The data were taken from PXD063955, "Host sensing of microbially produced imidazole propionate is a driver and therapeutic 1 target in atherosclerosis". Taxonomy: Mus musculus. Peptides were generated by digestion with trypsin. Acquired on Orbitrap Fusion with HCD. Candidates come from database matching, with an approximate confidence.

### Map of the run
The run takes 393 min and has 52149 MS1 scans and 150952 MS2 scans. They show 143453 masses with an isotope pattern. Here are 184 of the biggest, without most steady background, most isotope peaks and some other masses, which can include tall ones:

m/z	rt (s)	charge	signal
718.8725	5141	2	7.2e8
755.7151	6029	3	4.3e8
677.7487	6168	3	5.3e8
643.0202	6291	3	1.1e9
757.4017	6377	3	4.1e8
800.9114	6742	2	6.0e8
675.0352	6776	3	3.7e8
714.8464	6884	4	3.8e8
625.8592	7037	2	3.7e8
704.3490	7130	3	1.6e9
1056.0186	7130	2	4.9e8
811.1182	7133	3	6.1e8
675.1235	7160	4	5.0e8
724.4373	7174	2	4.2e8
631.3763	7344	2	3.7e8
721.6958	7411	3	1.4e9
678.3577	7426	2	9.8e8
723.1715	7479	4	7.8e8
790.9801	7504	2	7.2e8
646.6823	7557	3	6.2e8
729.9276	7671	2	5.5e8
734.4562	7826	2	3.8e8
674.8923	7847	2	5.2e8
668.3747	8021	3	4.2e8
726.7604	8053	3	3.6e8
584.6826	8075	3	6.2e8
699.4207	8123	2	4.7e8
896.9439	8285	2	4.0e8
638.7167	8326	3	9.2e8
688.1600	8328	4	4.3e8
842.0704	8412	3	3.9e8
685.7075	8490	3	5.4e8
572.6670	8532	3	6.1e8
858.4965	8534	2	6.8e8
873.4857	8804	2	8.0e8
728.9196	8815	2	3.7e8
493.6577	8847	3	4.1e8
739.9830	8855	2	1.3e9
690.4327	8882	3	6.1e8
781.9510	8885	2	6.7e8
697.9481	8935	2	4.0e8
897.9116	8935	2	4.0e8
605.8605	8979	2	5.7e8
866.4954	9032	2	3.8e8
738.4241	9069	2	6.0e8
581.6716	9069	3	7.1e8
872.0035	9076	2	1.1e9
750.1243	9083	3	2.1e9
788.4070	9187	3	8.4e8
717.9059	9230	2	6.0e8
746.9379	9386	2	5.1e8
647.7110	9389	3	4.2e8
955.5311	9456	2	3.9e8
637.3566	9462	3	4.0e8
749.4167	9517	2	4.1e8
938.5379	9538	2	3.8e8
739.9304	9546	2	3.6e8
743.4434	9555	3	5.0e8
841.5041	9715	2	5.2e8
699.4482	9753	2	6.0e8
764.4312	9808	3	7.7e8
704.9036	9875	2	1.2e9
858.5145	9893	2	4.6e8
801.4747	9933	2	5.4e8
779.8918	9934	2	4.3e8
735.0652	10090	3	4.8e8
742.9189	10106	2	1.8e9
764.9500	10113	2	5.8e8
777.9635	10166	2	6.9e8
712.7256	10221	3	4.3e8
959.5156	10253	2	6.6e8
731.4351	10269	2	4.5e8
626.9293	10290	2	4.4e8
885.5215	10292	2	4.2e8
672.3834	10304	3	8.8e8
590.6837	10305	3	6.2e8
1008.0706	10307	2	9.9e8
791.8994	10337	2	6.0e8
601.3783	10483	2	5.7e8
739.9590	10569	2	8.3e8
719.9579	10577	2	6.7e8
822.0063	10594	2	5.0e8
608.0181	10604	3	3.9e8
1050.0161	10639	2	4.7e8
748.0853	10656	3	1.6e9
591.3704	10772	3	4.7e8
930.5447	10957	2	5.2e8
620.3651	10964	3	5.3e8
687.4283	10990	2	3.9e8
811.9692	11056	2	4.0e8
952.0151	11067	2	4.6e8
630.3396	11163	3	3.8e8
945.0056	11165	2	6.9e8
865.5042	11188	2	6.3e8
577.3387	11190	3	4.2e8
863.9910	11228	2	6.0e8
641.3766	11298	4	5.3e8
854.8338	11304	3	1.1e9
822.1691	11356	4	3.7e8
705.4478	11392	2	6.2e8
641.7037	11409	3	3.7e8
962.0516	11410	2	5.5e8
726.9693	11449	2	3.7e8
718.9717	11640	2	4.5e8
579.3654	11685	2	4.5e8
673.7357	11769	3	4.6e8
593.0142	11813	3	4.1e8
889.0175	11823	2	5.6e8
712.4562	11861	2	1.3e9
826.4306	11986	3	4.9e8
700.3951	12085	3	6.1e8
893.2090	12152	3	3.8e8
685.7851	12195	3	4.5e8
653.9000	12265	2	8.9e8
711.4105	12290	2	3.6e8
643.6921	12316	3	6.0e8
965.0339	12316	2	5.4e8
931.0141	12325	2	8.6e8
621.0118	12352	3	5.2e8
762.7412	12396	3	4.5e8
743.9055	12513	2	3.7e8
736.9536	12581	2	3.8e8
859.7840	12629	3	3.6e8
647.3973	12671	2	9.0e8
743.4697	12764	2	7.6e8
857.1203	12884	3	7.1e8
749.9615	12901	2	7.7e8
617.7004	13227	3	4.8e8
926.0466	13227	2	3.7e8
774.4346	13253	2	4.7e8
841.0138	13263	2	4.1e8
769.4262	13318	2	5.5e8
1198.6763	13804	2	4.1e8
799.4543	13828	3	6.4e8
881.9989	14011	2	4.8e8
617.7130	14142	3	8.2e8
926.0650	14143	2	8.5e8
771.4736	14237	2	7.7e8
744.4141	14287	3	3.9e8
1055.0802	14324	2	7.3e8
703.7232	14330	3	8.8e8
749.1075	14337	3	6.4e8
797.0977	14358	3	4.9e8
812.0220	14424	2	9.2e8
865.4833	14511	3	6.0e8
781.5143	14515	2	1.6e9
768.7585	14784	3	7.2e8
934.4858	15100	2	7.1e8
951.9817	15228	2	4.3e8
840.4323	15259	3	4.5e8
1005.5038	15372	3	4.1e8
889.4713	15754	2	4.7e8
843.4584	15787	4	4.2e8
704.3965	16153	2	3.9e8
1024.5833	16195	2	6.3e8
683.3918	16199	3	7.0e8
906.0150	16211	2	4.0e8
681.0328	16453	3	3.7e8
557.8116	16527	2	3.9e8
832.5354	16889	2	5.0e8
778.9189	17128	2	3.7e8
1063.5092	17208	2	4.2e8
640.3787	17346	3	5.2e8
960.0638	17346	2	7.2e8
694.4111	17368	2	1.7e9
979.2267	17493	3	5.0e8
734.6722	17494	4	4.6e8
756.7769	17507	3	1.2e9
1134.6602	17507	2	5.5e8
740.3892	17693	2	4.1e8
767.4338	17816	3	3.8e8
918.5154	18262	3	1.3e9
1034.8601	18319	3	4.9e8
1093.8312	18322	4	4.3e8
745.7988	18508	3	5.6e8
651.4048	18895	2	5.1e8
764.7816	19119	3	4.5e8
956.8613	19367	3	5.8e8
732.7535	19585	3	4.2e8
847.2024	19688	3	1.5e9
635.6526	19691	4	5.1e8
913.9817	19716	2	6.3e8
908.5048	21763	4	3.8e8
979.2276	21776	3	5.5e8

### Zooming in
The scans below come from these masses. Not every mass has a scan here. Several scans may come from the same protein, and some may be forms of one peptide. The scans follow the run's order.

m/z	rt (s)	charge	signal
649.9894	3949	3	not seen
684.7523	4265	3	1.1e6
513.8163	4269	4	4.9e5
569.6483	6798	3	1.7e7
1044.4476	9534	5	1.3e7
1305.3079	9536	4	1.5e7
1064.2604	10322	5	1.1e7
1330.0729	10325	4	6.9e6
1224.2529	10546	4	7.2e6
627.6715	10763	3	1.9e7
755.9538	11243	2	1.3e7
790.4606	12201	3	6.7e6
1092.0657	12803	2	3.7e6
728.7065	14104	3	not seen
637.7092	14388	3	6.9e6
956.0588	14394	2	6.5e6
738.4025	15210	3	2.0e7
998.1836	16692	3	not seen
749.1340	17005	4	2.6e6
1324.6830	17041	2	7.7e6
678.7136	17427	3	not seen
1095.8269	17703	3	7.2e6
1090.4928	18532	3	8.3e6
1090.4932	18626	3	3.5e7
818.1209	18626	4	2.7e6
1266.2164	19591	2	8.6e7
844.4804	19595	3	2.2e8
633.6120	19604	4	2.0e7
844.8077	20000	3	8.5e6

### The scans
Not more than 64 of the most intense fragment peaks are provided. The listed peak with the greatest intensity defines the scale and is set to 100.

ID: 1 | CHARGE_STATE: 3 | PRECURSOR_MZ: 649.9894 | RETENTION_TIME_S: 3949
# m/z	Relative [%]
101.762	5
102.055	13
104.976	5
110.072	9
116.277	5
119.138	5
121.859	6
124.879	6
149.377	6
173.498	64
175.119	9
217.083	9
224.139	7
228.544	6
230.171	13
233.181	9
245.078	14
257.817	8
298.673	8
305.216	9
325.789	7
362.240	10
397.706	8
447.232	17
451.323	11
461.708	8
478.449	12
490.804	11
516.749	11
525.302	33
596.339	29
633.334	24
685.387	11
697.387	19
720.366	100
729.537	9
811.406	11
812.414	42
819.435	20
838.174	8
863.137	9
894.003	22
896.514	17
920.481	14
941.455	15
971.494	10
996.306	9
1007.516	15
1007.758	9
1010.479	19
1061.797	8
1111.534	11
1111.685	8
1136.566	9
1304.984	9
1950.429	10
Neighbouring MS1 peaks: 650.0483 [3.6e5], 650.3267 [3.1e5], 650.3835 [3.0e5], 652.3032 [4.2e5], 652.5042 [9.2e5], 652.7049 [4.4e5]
Proposed sequence: [+304.2071]-GYATDESTVSSVQGSR
Posterior probability: 99%
Fragment assignments: 720.366 y7 | 812.414 b5 | 525.302 b2 | 596.339 b3 | 633.334 y6 | 819.435 y8 | 1010.479 b7-H2O | 697.387 b4 | 447.232 y4 | 941.455 b6 | 1007.516 y10 | 245.078 int(DE) | 920.481 y9 | 102.055 E immonium | 1111.534 b8-H2O | 362.240 b1 | 305.216 intact tag | 175.119 y1 | 217.083 int(TD) | 1136.566 y11

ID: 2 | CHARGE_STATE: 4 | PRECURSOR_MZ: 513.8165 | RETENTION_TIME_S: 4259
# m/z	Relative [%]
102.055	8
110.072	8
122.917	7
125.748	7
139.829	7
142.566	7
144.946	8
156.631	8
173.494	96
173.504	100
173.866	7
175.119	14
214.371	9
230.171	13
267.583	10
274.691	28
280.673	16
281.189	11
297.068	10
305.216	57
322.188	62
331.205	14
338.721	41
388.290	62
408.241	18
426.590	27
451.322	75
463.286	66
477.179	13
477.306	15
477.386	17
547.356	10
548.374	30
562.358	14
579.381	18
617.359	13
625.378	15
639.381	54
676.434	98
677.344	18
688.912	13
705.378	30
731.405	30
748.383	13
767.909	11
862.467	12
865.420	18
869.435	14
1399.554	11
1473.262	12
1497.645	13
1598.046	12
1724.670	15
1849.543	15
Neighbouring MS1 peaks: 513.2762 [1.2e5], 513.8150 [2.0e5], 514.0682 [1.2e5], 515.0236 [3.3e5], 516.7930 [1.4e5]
Proposed sequence: [+304.2071]-SAPGGGNK[+304.2071]VPQK[+304.2071]
Posterior probability: 99%
Fragment assignments: 676.434 y3 | 451.322 y1 | 463.286 b2 | 305.216 intact tag | 639.381 b8++ | 338.721 y3++ | 731.405 b6 | 579.381 y2 | 562.358 y2-NH3 | 688.912 b9++ | 617.359 b4

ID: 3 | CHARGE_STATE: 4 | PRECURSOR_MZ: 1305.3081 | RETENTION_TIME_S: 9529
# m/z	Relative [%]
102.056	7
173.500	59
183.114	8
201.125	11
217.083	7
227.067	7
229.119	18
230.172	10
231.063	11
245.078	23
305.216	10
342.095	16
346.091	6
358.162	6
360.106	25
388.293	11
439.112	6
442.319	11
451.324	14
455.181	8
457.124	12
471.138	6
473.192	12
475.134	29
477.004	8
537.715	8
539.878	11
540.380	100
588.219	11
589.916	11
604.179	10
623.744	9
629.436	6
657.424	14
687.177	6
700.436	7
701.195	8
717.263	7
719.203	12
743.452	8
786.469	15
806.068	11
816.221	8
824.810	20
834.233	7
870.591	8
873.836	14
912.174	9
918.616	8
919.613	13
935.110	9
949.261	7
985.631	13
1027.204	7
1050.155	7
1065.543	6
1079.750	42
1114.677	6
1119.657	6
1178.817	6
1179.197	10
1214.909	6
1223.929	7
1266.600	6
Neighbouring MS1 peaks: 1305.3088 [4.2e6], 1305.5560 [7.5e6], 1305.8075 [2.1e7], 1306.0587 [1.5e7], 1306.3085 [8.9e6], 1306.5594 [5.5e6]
Proposed sequence: LDEDDEDDDEDDEDDEDDDDDDFDEEETEEK[+304.2071]VPVK[+304.2071]K[+304.2071]
Posterior probability: 99%
Fragment assignments: 540.380 y4++ | 1079.750 y4 | 475.134 int(DEDD) | 360.106 int(DED) | 245.078 int(DE) | 824.810 y13+++ | 229.119 b2 | 342.095 int(DED-H2O) | 786.469 y12+++ | 873.836 y14+++ | 657.424 y9+++ | 451.324 y1 | 985.631 y9++ | 473.192 b4 | 231.063 int(DD) | 806.068 y6++ | 589.916 y5++ | 201.125 a2 | 588.219 b5 | 442.319 y2++ | 1179.197 y12++ | 305.216 intact tag | 912.174 y15+++ | 623.744 y8+++ | 935.110 y8++ | 743.452 y11+++ | 537.715 y6+++ | 455.181 b4-H2O | 870.591 y7++ | 1027.204 y18+++ | 102.056 E immonium | 717.263 b6 | 1050.155 y10++ | 217.083 int(DE-CO) | 700.436 y10+++ | 227.067 int(DE-H2O) | 1266.600 y24+++ | 1114.677 y11++ | 629.436 int(K[+304.2071]VP) | 1065.543 y19+++ | 358.162 b3 | 1178.817 y5 | 346.091 int(DDD)

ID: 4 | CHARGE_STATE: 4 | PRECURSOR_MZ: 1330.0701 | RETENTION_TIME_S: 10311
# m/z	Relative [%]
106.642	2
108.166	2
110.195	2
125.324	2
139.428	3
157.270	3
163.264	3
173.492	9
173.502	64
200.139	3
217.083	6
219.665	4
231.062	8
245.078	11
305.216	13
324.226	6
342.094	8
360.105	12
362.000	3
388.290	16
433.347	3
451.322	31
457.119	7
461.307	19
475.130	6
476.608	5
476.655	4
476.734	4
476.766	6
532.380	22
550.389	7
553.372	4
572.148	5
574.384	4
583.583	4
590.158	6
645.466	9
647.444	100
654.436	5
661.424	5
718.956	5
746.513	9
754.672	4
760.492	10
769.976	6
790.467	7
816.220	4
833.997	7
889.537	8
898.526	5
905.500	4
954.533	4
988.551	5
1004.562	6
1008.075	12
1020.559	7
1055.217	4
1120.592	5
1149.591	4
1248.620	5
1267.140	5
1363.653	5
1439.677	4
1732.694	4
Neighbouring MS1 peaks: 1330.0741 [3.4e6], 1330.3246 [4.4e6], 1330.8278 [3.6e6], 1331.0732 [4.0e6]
Proposed sequence: VK[+304.2071]LDEDDEDDDEDDEDDEDDDDDDFDEEETEEK[+304.2071]VPVK[+304.2071]
Posterior probability: 90%
Fragment assignments: 647.444 y3 | 451.322 y1 | 532.380 b2 | 305.216 intact tag | 360.105 int(DED) | 245.078 int(DE) | 760.492 b4 | 746.513 y4 | 645.466 b3 | 342.094 int(DED-H2O) | 889.537 b5 | 231.062 int(DD) | 833.997 y9++ | 550.389 y2 | 1020.559 y12++ | 790.467 int(K[+304.2071]LDE) | 217.083 int(DE-CO) | 475.130 int(DEDD) | 1004.562 b6 | 324.226 y3++ | 654.436 y6++ | 1248.620 b8 | 661.424 int(K[+304.2071]LD) | 1363.653 b9 | 718.956 y7++ | 898.526 y10++ | 954.533 y11-NH3++

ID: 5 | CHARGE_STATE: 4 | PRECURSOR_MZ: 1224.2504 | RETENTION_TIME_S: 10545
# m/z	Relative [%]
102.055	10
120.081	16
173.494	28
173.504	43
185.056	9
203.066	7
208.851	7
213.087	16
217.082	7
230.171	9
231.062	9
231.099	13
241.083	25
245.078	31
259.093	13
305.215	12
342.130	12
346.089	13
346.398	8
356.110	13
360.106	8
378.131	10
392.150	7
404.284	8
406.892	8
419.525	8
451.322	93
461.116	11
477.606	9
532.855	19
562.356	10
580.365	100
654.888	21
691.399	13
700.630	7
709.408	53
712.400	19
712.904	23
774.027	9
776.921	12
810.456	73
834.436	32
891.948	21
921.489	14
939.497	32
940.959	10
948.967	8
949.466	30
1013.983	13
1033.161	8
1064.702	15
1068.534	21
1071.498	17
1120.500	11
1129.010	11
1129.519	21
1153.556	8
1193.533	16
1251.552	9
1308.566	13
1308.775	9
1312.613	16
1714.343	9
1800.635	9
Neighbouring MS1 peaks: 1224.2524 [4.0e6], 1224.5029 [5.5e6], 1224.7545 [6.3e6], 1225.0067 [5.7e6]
Proposed sequence: [+304.2071]-VK[+304.2071]LDEDDEDDDEDDEDDEDDDDDDFDEEETEEK[+304.2071]
Posterior probability: 99%
Fragment assignments: 580.365 y2 | 451.322 y1 | 810.456 y4 | 709.408 y3 | 939.497 y5 | 834.436 b9++ | 245.078 int(DE) | 949.466 b11++ | 241.083 int(EE-H2O) | 712.904 b7++ 13C | 891.948 b10++ | 654.888 b6++ | 1068.534 y6 | 1129.519 b14++ 13C | 712.400 b7++ | 532.855 b4++ | 1071.498 b13++ | 213.087 int(ET-H2O) | 1312.613 y8 | 1193.533 b15++ | 120.081 F immonium | 1064.702 b4 | 921.489 y5-H2O | 259.093 int(EE) | 1013.983 b12++ | 691.399 y3-H2O | 346.089 int(DDD) | 1308.566 b17++ | 231.099 int(ET) | 305.215 intact tag | 776.921 b8++ | 1120.500 b14-NH3++ | 461.116 int(DDDD) | 1129.010 b14++ | 562.356 y2-H2O | 378.131 int(DDF) | 940.959 b11-NH3++ | 102.055 E immonium | 1308.775 b6 | 231.062 int(DD) | 360.106 int(DED) | 404.284 b1 | 217.082 int(DE-CO) | 203.066 int(DD-CO)

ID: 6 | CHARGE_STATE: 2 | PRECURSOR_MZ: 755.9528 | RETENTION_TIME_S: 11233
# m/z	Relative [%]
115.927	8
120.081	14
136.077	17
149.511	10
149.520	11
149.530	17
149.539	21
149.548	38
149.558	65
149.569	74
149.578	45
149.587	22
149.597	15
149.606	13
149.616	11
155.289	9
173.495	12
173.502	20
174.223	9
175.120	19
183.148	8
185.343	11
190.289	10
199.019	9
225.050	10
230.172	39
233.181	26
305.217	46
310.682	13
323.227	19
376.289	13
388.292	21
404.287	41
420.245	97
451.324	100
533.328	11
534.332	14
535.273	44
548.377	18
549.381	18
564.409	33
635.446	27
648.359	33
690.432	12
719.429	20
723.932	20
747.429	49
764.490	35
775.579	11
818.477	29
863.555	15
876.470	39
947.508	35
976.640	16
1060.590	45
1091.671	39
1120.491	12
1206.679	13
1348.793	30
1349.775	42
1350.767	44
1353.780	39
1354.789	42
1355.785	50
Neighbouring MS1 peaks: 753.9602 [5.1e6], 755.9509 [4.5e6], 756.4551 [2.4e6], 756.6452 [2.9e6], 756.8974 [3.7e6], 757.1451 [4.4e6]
Proposed sequence: [+304.2071]-N[+0.9840]DLVEALK[+304.2071]
Posterior probability: 99%
Fragment assignments: 451.324 y1 | 420.245 b1 | 747.429 b4 | 305.217 intact tag | 1060.590 b7 | 535.273 b2 | 876.470 b5 | 1091.671 y7 | 947.508 b6 | 764.490 y4 | 564.409 y2 | 648.359 b3 | 635.446 y3 | 719.429 a4 | 976.640 y6 | 863.555 y5

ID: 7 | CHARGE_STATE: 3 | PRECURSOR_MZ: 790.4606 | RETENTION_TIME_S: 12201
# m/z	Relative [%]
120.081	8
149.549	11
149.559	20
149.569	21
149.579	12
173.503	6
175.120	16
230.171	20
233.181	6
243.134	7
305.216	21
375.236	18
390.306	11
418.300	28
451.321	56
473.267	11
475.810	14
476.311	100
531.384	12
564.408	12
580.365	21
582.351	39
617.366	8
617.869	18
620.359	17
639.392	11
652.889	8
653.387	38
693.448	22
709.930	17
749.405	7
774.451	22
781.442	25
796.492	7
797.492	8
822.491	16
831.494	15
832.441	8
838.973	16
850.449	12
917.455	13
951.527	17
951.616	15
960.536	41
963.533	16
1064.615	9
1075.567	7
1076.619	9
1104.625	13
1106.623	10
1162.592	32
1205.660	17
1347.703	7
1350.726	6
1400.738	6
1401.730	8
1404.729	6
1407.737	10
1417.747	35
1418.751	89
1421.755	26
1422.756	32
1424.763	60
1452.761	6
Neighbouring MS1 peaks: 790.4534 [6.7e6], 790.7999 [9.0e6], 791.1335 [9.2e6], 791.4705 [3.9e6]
Proposed sequence: [+304.2071]-K[+304.2071]VDPDAALEELEK[+304.2071]
Posterior probability: 99%
Fragment assignments: 476.311 b3++ | 451.321 y1 | 582.351 b5++ | 653.387 b7++ | 693.448 y3 | 774.451 b9++ | 305.216 intact tag | 580.365 y2 | 617.869 b6++ | 951.527 y5 | 709.930 b8++ | 822.491 y4 | 838.973 b10++ | 951.616 b3 | 1064.615 y6 | 243.134 int(LE)
Likely interfering peptide: [+304.2071]-LSDETLLEISR, charge 2, m/z 790.44; its peaks: 175.120 y1 | 375.236 y3 | 617.366 y5 | 620.359 b3 | 749.405 b4 | 831.494 y7 | 850.449 b5 | 960.536 y8 | 963.533 b6 | 1075.567 y9 | 1076.619 b7 | 1162.592 y10 | 1205.660 b8

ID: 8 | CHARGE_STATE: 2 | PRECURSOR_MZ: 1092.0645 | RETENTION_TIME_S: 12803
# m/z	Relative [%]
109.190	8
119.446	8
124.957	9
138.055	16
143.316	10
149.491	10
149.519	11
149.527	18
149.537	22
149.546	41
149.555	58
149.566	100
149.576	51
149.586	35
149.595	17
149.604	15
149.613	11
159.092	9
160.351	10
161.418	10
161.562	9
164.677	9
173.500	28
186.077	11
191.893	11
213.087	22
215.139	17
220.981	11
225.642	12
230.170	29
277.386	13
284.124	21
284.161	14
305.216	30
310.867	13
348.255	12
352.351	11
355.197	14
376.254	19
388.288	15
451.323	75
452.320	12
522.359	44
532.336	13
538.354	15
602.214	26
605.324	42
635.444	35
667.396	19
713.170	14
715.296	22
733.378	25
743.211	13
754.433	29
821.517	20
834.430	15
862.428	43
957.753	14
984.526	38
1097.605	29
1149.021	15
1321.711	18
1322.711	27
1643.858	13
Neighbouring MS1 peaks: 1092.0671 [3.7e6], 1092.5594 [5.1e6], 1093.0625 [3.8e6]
Proposed sequence: [+304.2071]-ANDQEPC[+57.0215]GWWLAK[+304.2071]
Posterior probability: 99%
Fragment assignments: 451.323 y1 | 522.359 y2 | 862.428 b5 | 605.324 b3 | 635.444 y3 | 305.216 intact tag | 1322.711 y8 13C | 733.378 b4 | 821.517 y4 | 376.254 b1 | 1321.711 y8 | 834.430 a5 | 348.255 a1 | 159.092 W immonium

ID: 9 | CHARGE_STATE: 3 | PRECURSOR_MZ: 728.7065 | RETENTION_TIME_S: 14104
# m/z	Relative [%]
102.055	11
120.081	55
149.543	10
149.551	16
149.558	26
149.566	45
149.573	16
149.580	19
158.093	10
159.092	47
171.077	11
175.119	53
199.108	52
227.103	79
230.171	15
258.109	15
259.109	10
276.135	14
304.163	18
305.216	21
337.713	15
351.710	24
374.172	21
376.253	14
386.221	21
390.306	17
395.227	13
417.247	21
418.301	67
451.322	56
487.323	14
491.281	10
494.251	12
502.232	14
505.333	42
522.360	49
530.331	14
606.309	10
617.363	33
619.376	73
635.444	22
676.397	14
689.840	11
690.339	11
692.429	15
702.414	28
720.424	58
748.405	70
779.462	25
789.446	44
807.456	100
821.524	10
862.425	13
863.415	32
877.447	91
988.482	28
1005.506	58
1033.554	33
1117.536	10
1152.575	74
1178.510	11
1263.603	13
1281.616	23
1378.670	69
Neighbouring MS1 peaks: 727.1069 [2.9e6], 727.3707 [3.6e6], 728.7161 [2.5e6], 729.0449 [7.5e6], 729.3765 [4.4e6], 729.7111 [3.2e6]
Against scan 8, the neutral mass is about 0.98 Da heavier. The peaks in common include that scan's b1, y1, y2, y3 and y4. Moved by the same mass: scan 8's b3 to 606.309, b5 to 863.415.
Proposed sequence: [+304.2071]-AN[+0.9840]DQEPC[+57.0215]GWWLAK[+304.2071]
Posterior probability: 99%
Fragment assignments: 451.322 y1 | 522.360 y2 | 159.092 W immonium | 505.333 y2-NH3 | 863.415 b5 | 635.444 y3 | 305.216 intact tag | 376.253 b1 | 102.055 E immonium | 491.281 b2 | 821.524 y4 | 606.309 b3

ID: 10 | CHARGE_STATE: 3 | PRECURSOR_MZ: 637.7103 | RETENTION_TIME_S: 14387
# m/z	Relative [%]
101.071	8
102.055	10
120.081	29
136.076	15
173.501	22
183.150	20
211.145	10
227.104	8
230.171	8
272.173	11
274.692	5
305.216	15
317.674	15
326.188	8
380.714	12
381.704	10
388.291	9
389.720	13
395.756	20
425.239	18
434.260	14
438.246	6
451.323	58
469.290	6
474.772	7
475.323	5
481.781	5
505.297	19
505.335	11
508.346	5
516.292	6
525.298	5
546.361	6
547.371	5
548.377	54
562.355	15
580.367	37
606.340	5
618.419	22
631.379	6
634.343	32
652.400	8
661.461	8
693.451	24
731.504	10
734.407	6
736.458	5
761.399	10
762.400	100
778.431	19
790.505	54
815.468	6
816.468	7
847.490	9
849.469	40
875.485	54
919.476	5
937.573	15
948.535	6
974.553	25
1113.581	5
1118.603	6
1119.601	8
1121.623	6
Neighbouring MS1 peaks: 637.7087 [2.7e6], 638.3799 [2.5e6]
Proposed sequence: [+304.2071]-EAEQLVFPLEK[+304.2071]
Posterior probability: 99%
Fragment assignments: 762.400 b4 | 451.323 y1 | 790.505 y4 | 875.485 b5 | 580.367 y2 | 634.343 b3 | 120.081 F immonium | 974.553 b6 | 693.451 y3 | 183.150 int(PL-CO) | 395.756 y4++ | 505.297 b2 | 562.355 y2-H2O | 937.573 y5 | 305.216 intact tag | 434.260 b1 | 102.055 E immonium | 211.145 int(PL) | 847.490 a5 | 101.071 Q immonium | 734.407 a4 | 1121.623 b7 | 469.290 y5++ | 606.340 a3

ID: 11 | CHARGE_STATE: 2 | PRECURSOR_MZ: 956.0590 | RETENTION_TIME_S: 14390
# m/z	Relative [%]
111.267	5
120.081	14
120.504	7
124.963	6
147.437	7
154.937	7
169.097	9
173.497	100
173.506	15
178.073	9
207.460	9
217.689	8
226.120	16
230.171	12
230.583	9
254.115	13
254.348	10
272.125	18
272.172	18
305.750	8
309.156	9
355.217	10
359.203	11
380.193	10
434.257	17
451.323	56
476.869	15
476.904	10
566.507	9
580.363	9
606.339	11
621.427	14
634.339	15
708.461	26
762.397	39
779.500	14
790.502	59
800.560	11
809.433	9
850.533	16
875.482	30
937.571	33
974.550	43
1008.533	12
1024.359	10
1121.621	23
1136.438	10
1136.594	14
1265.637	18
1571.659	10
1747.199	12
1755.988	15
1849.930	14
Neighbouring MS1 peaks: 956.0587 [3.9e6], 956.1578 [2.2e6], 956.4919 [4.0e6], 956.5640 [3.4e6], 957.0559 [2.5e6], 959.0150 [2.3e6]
Same neutral mass as scan 10, at another charge and at about the same time. The peaks in common include that scan's b4, b5, b6, b7, y1, y2, y4 and y5.
Proposed sequence: [+304.2071]-EAEQLVFPLEK[+304.2071]
Posterior probability: 99%
Fragment assignments: 790.502 y4 | 451.323 y1 | 974.550 b6 | 762.397 b4 | 937.571 y5 | 875.482 b5 | 1121.621 b7 | 434.257 b1 | 634.339 b3 | 120.081 F immonium | 606.339 a3 | 580.363 y2

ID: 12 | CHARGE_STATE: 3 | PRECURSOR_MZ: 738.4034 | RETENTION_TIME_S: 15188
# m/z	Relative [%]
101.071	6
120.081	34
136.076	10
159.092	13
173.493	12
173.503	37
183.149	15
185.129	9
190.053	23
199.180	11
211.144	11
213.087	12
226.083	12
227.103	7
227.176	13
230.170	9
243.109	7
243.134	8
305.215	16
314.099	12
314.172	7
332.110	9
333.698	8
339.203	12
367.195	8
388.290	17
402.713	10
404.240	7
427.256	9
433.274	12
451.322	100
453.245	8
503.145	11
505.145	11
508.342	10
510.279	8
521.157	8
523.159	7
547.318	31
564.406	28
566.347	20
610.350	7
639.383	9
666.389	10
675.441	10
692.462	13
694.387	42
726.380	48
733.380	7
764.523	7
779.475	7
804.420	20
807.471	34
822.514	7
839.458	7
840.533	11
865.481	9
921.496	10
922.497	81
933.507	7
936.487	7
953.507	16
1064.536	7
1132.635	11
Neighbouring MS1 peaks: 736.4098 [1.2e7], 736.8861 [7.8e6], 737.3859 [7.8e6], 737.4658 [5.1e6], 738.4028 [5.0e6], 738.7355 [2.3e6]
Proposed sequence: [+304.2071]-QNFIDPLQNLC[+57.0215]DK[+304.2071]
Posterior probability: 99%
Fragment assignments: 451.322 y1 | 922.497 b5 | 726.380 y3 | 694.387 b3 | 807.471 b4 | 120.081 F immonium | 547.318 b2 | 566.347 y2 | 953.507 y5 | 305.215 intact tag | 183.149 int(PL-CO) | 433.274 b1 | 339.203 int(PLQ) | 213.087 int(DP) | 1132.635 b7 | 211.144 int(PL) | 666.389 a3 | 453.245 int(PLQN) | 839.458 y4 | 779.475 a4 | 936.487 y5-NH3 | 243.109 int(QN) | 1064.536 y6-NH3 | 101.071 Q immonium

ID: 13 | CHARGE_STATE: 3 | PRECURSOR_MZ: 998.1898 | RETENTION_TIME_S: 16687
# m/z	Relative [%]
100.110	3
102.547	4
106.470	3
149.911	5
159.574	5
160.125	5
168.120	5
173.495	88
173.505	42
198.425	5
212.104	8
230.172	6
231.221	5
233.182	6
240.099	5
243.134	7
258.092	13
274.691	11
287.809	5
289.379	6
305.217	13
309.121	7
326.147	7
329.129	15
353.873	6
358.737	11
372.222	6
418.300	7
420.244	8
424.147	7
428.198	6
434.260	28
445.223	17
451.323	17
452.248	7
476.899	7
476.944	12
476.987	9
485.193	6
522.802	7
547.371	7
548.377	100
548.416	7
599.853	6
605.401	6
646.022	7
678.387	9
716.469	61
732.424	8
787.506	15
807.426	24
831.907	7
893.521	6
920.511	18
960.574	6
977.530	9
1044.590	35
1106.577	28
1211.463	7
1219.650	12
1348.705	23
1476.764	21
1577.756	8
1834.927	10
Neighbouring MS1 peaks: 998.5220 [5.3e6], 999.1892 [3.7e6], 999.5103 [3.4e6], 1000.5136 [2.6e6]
Proposed sequence: [+304.2071]-EPFELGELEQPNGGFPC[+57.0215]APAPK[+304.2071]
Posterior probability: 99%
Fragment assignments: 548.377 y2 | 716.469 y4 | 1044.590 y7 | 434.260 b1 | 1106.577 b7 | 807.426 b4 | 1348.705 b9 | 1476.764 b10 | 920.511 b5 | 451.323 y1 | 329.129 int(PC[+57.0215]A) | 787.506 y5 | 258.092 int(PC[+57.0215]) | 305.217 intact tag | 358.737 y4++ | 274.691 y2++ | 977.530 b6 | 678.387 b3 | 212.104 int(PN) | 522.802 y7++ | 326.147 int(PNGG) | 243.134 int(EL)

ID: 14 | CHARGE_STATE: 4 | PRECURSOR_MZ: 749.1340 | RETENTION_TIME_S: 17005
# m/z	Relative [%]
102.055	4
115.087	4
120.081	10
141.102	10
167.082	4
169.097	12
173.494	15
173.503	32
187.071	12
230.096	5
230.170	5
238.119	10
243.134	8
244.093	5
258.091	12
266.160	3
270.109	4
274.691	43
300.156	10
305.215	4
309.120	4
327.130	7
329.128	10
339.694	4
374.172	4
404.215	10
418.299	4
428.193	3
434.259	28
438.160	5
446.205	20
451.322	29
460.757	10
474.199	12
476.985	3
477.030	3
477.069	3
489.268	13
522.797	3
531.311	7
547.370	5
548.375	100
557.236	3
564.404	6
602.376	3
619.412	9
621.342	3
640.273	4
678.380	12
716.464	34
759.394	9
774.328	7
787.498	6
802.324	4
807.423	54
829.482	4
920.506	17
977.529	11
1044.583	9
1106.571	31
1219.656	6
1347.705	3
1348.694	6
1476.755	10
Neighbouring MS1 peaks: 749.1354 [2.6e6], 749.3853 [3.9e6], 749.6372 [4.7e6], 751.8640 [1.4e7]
Against scan 13, this peptide measures about 0.96 Da heavier. Shared peaks include that scan's b10, y1, y2, y2++, y4, y5, y7 and y7++.
Proposed sequence: [+304.2071]-EPFELGELEQPN[+0.9840]GGFPC[+57.0215]APAPK[+304.2071]
Posterior probability: 90%
Fragment assignments: 548.375 y2 | 807.423 b4 | 274.691 y2++ | 716.464 y4 | 1106.571 b7 | 451.322 y1 | 434.259 b1 | 920.506 b5 | 474.199 int(PN[+0.9840]GGF) | 187.071 int(GE) | 258.091 int(PC[+57.0215]) | 169.097 int(AP) | 678.380 b3 | 977.529 b6 | 329.128 int(PC[+57.0215]A) | 120.081 F immonium | 300.156 int(ELG) | 1476.755 b10 | 141.102 int(AP-CO) | 1044.583 y7 | 759.394 y12++ | 619.412 y3 | 243.134 int(EL) | 531.311 b2 | 327.130 int(PN[+0.9840]GG) | 787.498 y5 | 1348.694 b9 | 1219.656 b8 | 230.096 int(PC[+57.0215]-CO) | 305.215 intact tag | 102.055 E immonium | 374.172 int(PFE) | 270.109 int(PN[+0.9840]G) | 522.797 y7++

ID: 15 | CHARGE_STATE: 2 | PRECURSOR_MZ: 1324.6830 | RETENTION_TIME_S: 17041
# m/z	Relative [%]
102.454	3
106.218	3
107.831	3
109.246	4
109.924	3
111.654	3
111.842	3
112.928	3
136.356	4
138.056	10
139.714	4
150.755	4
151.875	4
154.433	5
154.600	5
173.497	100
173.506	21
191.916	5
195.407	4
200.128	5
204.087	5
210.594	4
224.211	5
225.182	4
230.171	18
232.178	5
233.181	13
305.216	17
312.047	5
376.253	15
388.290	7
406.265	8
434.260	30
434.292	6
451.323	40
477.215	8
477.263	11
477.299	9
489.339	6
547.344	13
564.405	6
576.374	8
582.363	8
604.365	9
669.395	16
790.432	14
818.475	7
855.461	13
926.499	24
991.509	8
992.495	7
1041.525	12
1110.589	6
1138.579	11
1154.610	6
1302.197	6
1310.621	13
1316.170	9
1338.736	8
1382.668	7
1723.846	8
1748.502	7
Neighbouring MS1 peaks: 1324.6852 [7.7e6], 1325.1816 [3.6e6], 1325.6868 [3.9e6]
Proposed sequence: [+304.2071]-ELGGESNFGDALLDAGESMK[+304.2071]
Posterior probability: 90%
Fragment assignments: 451.323 y1 | 434.260 b1 | 926.499 y6 | 305.216 intact tag | 669.395 y3 | 790.432 b5 | 1310.621 b10 | 855.461 y5 | 547.344 b2 | 1041.525 y7 | 1138.579 b8 | 1316.170 prec-NH3++ | 604.365 b3 | 991.509 b7 | 406.265 a1 | 582.363 y2 | 1338.736 y10 | 576.374 a3 | 1154.610 y8 | 1110.589 a8 | 434.292 y1-NH3

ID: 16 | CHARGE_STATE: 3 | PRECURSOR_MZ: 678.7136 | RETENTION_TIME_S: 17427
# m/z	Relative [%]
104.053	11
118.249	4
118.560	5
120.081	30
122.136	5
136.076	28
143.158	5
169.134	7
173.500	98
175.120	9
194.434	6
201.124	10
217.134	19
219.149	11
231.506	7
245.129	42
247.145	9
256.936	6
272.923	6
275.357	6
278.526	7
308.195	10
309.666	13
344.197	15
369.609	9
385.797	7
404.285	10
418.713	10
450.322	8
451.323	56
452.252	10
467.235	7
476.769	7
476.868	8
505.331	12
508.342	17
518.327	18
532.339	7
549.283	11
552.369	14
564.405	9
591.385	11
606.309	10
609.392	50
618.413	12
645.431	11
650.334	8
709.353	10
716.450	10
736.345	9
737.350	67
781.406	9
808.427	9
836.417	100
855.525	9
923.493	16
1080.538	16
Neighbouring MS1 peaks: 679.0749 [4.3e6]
Proposed sequence: [+304.2071]-EDGMVPFVFVGTK[+304.2071]
Posterior probability: 99%
Fragment assignments: 836.417 b5 | 737.350 b4 | 451.323 y1 | 609.392 y3 | 245.129 int(PF) | 120.081 F immonium | 217.134 int(PF-CO) | 1080.538 b7 | 344.197 int(VPF) | 552.369 y2 | 549.283 b2 | 104.053 M immonium | 591.385 y3-H2O | 219.149 int(FV-CO) | 606.309 b3 | 709.353 a4 | 855.525 y5 | 247.145 int(FV) | 808.427 a5

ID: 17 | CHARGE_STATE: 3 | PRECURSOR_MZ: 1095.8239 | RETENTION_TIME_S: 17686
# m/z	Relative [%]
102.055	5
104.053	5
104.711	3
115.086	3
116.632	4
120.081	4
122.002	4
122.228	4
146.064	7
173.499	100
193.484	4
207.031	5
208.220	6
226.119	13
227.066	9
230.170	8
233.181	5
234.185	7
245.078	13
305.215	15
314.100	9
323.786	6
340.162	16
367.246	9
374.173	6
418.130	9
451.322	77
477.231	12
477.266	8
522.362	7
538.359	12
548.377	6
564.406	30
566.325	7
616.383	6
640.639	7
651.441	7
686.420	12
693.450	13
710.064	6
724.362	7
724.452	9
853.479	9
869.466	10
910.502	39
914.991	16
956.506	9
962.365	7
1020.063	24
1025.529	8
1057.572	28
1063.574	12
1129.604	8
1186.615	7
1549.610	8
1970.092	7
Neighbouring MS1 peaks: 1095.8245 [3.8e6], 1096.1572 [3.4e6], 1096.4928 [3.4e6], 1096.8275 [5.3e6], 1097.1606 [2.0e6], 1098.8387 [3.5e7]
Proposed sequence: [+42.0106]-MEDSM[+15.9949]DM[+15.9949]DMSPLRPQNYLFGC[+57.0215]ELK[+304.2071]
Posterior probability: 70%
Runners-up: [+42.0106]-MEDSM[+15.9949]DMDM[+15.9949]SPLRPQNYLFGC[+57.0215]ELK[+304.2071] 5%; [+42.0106]-MEDSMDM[+15.9949]DM[+15.9949]SPLRPQNYLFGC[+57.0215]ELK[+304.2071] 5%; something unlisted 20%
Same sequence; the site is what is uncertain.
Fragment assignments for the first candidate: 451.322 y1 | 910.502 y5 | 564.406 y2 | 1057.572 y6 | 1020.063 y14++ | 914.991 y12++ | 340.162 int(PQN) | 305.215 intact tag | 226.119 int(PQ) | 693.450 y3 | 245.078 int(ED) | 1063.574 y15++ | 367.246 int(PLR) | 418.130 b3 | 853.479 y4 | 227.066 int(ED-H2O) | 1549.610 b13-CH4SO | 1186.615 y17++ | 146.064 a1 | 104.053 M immonium | 102.055 E immonium | 120.081 F immonium

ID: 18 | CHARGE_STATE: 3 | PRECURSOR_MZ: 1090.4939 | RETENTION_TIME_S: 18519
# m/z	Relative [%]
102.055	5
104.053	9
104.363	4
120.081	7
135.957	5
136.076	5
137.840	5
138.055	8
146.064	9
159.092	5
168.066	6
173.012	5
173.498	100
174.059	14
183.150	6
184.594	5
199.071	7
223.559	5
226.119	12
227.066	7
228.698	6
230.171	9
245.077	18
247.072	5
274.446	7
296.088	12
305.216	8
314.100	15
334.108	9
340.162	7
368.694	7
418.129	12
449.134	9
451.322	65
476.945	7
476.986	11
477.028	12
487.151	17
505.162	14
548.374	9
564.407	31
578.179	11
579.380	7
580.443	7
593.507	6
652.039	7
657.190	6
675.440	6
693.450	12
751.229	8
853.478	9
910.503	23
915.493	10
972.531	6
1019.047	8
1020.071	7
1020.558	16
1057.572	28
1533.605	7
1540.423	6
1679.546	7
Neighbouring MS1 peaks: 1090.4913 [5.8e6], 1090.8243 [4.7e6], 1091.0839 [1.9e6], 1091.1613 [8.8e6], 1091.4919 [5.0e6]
Proposed sequence: [+42.0106]-MEDSMDMDM[+15.9949]SPLRPQNYLFGC[+57.0215]ELK[+304.2071]
Posterior probability: 45%
Runners-up: [+42.0106]-MEDSMDM[+15.9949]DMSPLRPQNYLFGC[+57.0215]ELK[+304.2071] 40%; something unlisted 15%
Same sequence; the site is what is uncertain.
Fragment assignments for the first candidate: 451.322 y1 | 564.407 y2 | 1057.572 y6 | 910.503 y5 | 487.151 b4-H2O | 174.059 b1 | 505.162 b4 | 693.450 y3 | 418.129 b3 | 104.053 M immonium | 334.108 int(DSM) | 853.478 y4 | 449.134 int(DSMD) | 146.064 a1 | 751.229 b6 | 305.216 intact tag | 1533.605 b13-CH4SO | 1020.071 y14++ | 120.081 F immonium | 340.162 int(PQN) | 675.440 y3-H2O | 136.076 Y immonium | 102.055 E immonium

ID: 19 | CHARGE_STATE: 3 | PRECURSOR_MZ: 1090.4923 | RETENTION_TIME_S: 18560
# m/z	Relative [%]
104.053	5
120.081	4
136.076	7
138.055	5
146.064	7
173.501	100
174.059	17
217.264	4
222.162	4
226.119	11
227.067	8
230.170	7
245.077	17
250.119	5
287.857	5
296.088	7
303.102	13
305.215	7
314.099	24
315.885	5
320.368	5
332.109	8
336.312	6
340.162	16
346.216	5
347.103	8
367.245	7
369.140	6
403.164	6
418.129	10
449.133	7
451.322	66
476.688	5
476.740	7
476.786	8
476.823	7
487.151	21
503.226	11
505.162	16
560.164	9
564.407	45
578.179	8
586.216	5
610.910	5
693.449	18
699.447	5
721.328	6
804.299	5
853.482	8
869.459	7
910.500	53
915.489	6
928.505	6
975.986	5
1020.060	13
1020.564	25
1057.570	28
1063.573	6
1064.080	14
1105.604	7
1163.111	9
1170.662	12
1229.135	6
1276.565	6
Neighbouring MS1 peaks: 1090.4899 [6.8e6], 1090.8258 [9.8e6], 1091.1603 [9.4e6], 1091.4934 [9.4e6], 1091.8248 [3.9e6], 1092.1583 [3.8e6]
Proposed sequence: [+42.0106]-MEDSMDM[+15.9949]DMSPLRPQNYLFGC[+57.0215]ELK[+304.2071]
Posterior probability: 40%
Runners-up: [+42.0106]-MEDSMDMDM[+15.9949]SPLRPQNYLFGC[+57.0215]ELK[+304.2071] 40%; [+42.0106]-MEDSM[+15.9949]DMDMSPLRPQNYLFGC[+57.0215]ELK[+304.2071] 15%
Same sequence; the site is what is uncertain.
Fragment assignments for the first candidate: 451.322 y1 | 910.500 y5 | 564.407 y2 | 1057.570 y6 | 1020.564 y14++ 13C | 314.099 int(EDS-H2O) | 487.151 b4-H2O | 693.449 y3 | 174.059 b1 | 245.077 int(ED) | 340.162 int(PQN) | 505.162 b4 | 1064.080 y15++ 13C | 303.102 b2 | 1020.060 y14++ | 1170.662 y7 | 503.226 int(PQNY) | 226.119 int(PQ) | 418.129 b3 | 853.482 y4 | 227.067 int(ED-H2O) | 347.103 int(GC[+57.0215]E) | 332.109 int(EDS) | 367.245 int(PLR) | 449.133 int(DSMD) | 146.064 a1 | 305.215 intact tag | 136.076 Y immonium | 1063.573 y15++ | 403.164 int(C[+57.0215]EL) | 104.053 M immonium | 120.081 F immonium

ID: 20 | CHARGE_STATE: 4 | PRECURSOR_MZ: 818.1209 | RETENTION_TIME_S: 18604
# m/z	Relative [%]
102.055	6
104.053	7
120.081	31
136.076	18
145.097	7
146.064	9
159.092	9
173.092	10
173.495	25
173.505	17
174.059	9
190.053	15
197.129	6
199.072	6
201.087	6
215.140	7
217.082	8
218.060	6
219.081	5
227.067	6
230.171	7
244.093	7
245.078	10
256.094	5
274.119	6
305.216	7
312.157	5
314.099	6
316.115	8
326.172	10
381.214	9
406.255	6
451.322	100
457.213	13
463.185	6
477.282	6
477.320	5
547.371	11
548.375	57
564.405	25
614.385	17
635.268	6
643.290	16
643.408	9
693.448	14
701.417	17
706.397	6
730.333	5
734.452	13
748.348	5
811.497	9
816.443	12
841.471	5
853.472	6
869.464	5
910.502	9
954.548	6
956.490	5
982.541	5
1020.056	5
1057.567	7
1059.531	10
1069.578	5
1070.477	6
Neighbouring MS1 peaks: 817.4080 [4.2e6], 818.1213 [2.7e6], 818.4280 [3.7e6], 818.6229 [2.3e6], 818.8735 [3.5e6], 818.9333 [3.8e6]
Proposed sequence: [+42.0106]-M[+15.9949]EDSMDMDMSPLRPQNYLFGC[+57.0215]ELK[+304.2071]
Posterior probability: 30%
Runners-up: [+42.0106]-MEDSM[+15.9949]DMDMSPLRPQNYLFGC[+57.0215]ELK[+304.2071] 20%; [+42.0106]-MEDSMDMDM[+15.9949]SPLRPQNYLFGC[+57.0215]ELK[+304.2071] 20%; [+42.0106]-MEDSMDM[+15.9949]DMSPLRPQNYLFGC[+57.0215]ELK[+304.2071] 20%
Same sequence; the site is what is uncertain.
Fragment assignments for the first candidate: 451.322 y1 | 120.081 F immonium | 564.405 y2 | 136.076 Y immonium | 190.053 b1 | 693.448 y3 | 910.502 y5 | 104.053 M immonium | 1057.567 y6 | 305.216 intact tag | 706.397 int(PLRPQN) | 853.472 y4 | 102.055 E immonium | 1020.056 y14++

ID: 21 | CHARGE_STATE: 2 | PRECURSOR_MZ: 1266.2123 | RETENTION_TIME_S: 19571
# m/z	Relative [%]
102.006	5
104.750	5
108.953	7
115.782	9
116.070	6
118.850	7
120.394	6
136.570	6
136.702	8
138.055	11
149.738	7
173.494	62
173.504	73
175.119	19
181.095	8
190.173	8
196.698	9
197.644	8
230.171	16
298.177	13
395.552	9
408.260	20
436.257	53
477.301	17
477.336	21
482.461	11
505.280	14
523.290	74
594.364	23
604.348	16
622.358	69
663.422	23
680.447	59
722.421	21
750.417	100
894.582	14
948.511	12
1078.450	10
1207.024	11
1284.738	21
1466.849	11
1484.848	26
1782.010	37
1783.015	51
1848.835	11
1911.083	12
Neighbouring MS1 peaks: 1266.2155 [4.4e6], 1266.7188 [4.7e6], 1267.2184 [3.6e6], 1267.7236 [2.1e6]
Proposed sequence: [+304.2071]-MSVQPTVSLGGFEITPPVVLR
Posterior probability: 99%
Fragment assignments: 750.417 b4 | 523.290 b2 | 622.358 b3 | 680.447 y6 | 436.257 b1 | 1783.015 y17 13C | 1782.010 y17 | 1484.848 y14 | 663.422 y6-NH3 | 594.364 a3 | 1284.738 y12 | 722.421 a4 | 408.260 a1 | 175.119 y1 | 604.348 b3-H2O | 894.582 y8 | 505.280 b2-H2O | 298.177 int(PTV) | 948.511 b6 | 1466.849 y14-H2O

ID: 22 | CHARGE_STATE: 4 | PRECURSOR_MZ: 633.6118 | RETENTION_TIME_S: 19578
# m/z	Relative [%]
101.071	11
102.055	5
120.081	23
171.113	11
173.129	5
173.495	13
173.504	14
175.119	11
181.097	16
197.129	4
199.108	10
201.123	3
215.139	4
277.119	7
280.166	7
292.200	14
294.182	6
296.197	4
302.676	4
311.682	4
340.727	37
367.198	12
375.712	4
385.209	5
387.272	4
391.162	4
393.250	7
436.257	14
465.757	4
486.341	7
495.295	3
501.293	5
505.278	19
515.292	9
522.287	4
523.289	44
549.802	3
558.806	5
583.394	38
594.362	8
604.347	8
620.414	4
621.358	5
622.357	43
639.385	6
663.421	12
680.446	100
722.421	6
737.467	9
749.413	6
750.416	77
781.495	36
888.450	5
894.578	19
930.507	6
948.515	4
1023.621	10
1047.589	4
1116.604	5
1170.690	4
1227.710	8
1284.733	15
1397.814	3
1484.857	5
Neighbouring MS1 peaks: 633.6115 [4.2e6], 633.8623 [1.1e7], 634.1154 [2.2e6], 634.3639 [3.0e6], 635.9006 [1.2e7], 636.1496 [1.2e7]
The same neutral mass as scan 21, in a different charge state and at about the same time. Shared peaks include scan 21's b3, b4, b6, y1, y6, y8, y12 and y14.
Proposed sequence: [+304.2071]-MSVQPTVSLGGFEITPPVVLR
Posterior probability: 99%
Fragment assignments: 680.446 y6 | 750.416 b4 | 523.289 b2 | 622.357 b3 | 583.394 y5 | 340.727 y6++ | 781.495 y7 | 120.081 F immonium | 505.278 b2-H2O | 894.578 y8 | 181.097 int(PT-H2O) | 1284.733 y12 | 292.200 y5++ | 436.257 b1 | 663.421 y6-NH3 | 101.071 Q immonium | 171.113 int(LG) | 175.119 y1 | 1023.621 y9 | 199.108 int(PT) | 1227.710 y11 | 594.362 a3 | 604.347 b3-H2O | 393.250 int(PPVV) | 486.341 y4 | 277.119 int(FE) | 722.421 a4 | 930.507 b6-H2O | 294.182 int(PPV) | 102.055 E immonium | 173.129 int(TV-CO) | 1116.604 b8-H2O | 385.209 int(PTVS) | 1484.857 y14 | 215.139 int(IT) | 1047.589 b7 | 948.515 b6 | 296.197 int(PVV) | 197.129 int(PV) | 387.272 y3 | 391.162 int(GGFE) | 1170.690 y10 | 1397.814 y13 | 201.123 int(TV) | 495.295 a2

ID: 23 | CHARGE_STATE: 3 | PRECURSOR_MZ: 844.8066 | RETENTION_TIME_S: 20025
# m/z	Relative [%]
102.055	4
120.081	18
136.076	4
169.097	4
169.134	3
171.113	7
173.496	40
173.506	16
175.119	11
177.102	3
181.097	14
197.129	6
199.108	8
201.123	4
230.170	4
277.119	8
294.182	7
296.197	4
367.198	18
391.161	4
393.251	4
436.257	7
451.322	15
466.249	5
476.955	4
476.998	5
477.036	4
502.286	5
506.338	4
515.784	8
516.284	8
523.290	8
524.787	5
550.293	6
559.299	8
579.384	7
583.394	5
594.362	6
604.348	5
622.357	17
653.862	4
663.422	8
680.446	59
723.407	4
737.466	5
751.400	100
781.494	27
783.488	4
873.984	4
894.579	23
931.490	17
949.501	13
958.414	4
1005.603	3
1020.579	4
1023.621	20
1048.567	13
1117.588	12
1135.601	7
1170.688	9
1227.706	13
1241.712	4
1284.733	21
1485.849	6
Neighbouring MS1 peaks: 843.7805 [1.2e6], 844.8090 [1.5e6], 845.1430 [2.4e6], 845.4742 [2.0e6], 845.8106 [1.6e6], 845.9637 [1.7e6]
Relative to scan 22, this peptide measures about 0.98 Da heavier. Recurring here: scan 22's y5, y6, y7, y8, y9, y10, y11 and y12. Shifted by that mass: that scan's b4 to 751.400, b6 to 949.501, b7 to 1048.567.
Proposed sequence: [+304.2071]-MSVQ[+0.9840]PTVSLGGFEITPPVVLR
Posterior probability: 99%
Fragment assignments: 751.400 b4 | 680.446 y6 | 781.494 y7 | 894.579 y8 | 1284.733 y12 | 1023.621 y9 | 120.081 F immonium | 931.490 b6-H2O | 622.357 b3 | 181.097 int(PT-H2O) | 1227.706 y11 | 949.501 b6 | 1048.567 b7 | 1117.588 b8-H2O | 175.119 y1 | 1170.688 y10 | 523.290 b2 | 199.108 int(PT) | 277.119 int(FE) | 663.422 y6-NH3 | 436.257 b1 | 171.113 int(LG) | 1135.601 b8 | 294.182 int(PPV) | 594.362 a3 | 197.129 int(PV) | 583.394 y5 | 604.348 b3-H2O | 393.251 int(PPVV) | 102.055 E immonium | 1020.579 a7 | 201.123 int(TV) | 723.407 a4 | 506.338 int(PPVVL) | 391.161 int(GGFE) | 296.197 int(PVV) | 1005.603 y9-H2O | 169.134 int(PV-CO)

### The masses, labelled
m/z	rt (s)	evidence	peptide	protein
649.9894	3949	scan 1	[+304.2071]-GYATDESTVSSVQGSR	Fxr1
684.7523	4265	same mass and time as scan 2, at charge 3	[+304.2071]-SAPGGGNK[+304.2071]VPQK[+304.2071]	Npm1
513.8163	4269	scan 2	[+304.2071]-SAPGGGNK[+304.2071]VPQK[+304.2071]	Npm1
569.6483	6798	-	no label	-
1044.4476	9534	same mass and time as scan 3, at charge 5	LDEDDEDDDEDDEDDEDDDDDDFDEEETEEK[+304.2071]VPVK[+304.2071]K[+304.2071]	Npm1
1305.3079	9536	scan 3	LDEDDEDDDEDDEDDEDDDDDDFDEEETEEK[+304.2071]VPVK[+304.2071]K[+304.2071]	Npm1
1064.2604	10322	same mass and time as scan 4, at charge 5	VK[+304.2071]LDEDDEDDDEDDEDDEDDDDDDFDEEETEEK[+304.2071]VPVK[+304.2071]	Npm1
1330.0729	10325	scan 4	VK[+304.2071]LDEDDEDDDEDDEDDEDDDDDDFDEEETEEK[+304.2071]VPVK[+304.2071]	Npm1
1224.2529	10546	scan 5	[+304.2071]-VK[+304.2071]LDEDDEDDDEDDEDDEDDDDDDFDEEETEEK[+304.2071]	Npm1
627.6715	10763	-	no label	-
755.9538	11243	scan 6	[+304.2071]-N[+0.9840]DLVEALK[+304.2071]	Capzb (or a close relative)
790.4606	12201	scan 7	[+304.2071]-K[+304.2071]VDPDAALEELEK[+304.2071]	Utp14a
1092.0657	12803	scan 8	[+304.2071]-ANDQEPC[+57.0215]GWWLAK[+304.2071]	Fxr1
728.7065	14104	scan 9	[+304.2071]-AN[+0.9840]DQEPC[+57.0215]GWWLAK[+304.2071]	Fxr1
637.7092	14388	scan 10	[+304.2071]-EAEQLVFPLEK[+304.2071]	Utp14a
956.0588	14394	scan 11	[+304.2071]-EAEQLVFPLEK[+304.2071]	Utp14a
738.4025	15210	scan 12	[+304.2071]-QNFIDPLQNLC[+57.0215]DK[+304.2071]	Sh3gl1
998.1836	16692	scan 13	[+304.2071]-EPFELGELEQPNGGFPC[+57.0215]APAPK[+304.2071]	Sh3gl1
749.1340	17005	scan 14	[+304.2071]-EPFELGELEQPN[+0.9840]GGFPC[+57.0215]APAPK[+304.2071]	Sh3gl1
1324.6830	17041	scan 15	[+304.2071]-ELGGESNFGDALLDAGESMK[+304.2071]	Sh3gl1
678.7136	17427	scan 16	[+304.2071]-EDGMVPFVFVGTK[+304.2071]	Fxr1
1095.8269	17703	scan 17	[+42.0106]-MEDSM[+15.9949]DM[+15.9949]DMSPLRPQNYLFGC[+57.0215]ELK[+304.2071] (site uncertain)	Npm1
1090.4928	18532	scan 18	[+42.0106]-MEDSMDMDM[+15.9949]SPLRPQNYLFGC[+57.0215]ELK[+304.2071] (site uncertain)	Npm1
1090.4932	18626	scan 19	[+42.0106]-MEDSMDM[+15.9949]DMSPLRPQNYLFGC[+57.0215]ELK[+304.2071] (site uncertain)	Npm1
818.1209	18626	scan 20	[+42.0106]-M[+15.9949]EDSMDMDMSPLRPQNYLFGC[+57.0215]ELK[+304.2071] (site uncertain)	Npm1
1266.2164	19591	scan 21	[+304.2071]-MSVQPTVSLGGFEITPPVVLR	Npm1
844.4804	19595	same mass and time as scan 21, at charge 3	[+304.2071]-MSVQPTVSLGGFEITPPVVLR	Npm1
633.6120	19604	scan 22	[+304.2071]-MSVQPTVSLGGFEITPPVVLR	Npm1
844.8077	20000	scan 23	[+304.2071]-MSVQ[+0.9840]PTVSLGGFEITPPVVLR	Npm1

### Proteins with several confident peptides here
- Scans 1, 8, 9 and 16: 3 peptides of RNA-binding protein FXR1 (Fxr1, Q61584). These scans cover residues 71-83, 329-341 and 395-410 of its 677 residues.
- Scans 2, 3, 4, 5, 17, 18, 19, 20, 21, 22 and 23: 6 peptides of Nucleophosmin (Npm1, Q61937). These scans cover residues 1-24, 81-101, 143-154 and 156-193 of its 292 residues.
- Scans 7, 10 and 11: 2 peptides of U3 small nucleolar RNA-associated protein 14 homolog A (Utp14a, Q640M1). These scans cover residues 153-163 and 273-285 of its 767 residues.
- Scans 12, 13, 14 and 15: 3 peptides of Endophilin-A2 (Sh3gl1, Q62419). These scans cover residues 103-122, 137-149 and 261-282 of its 368 residues.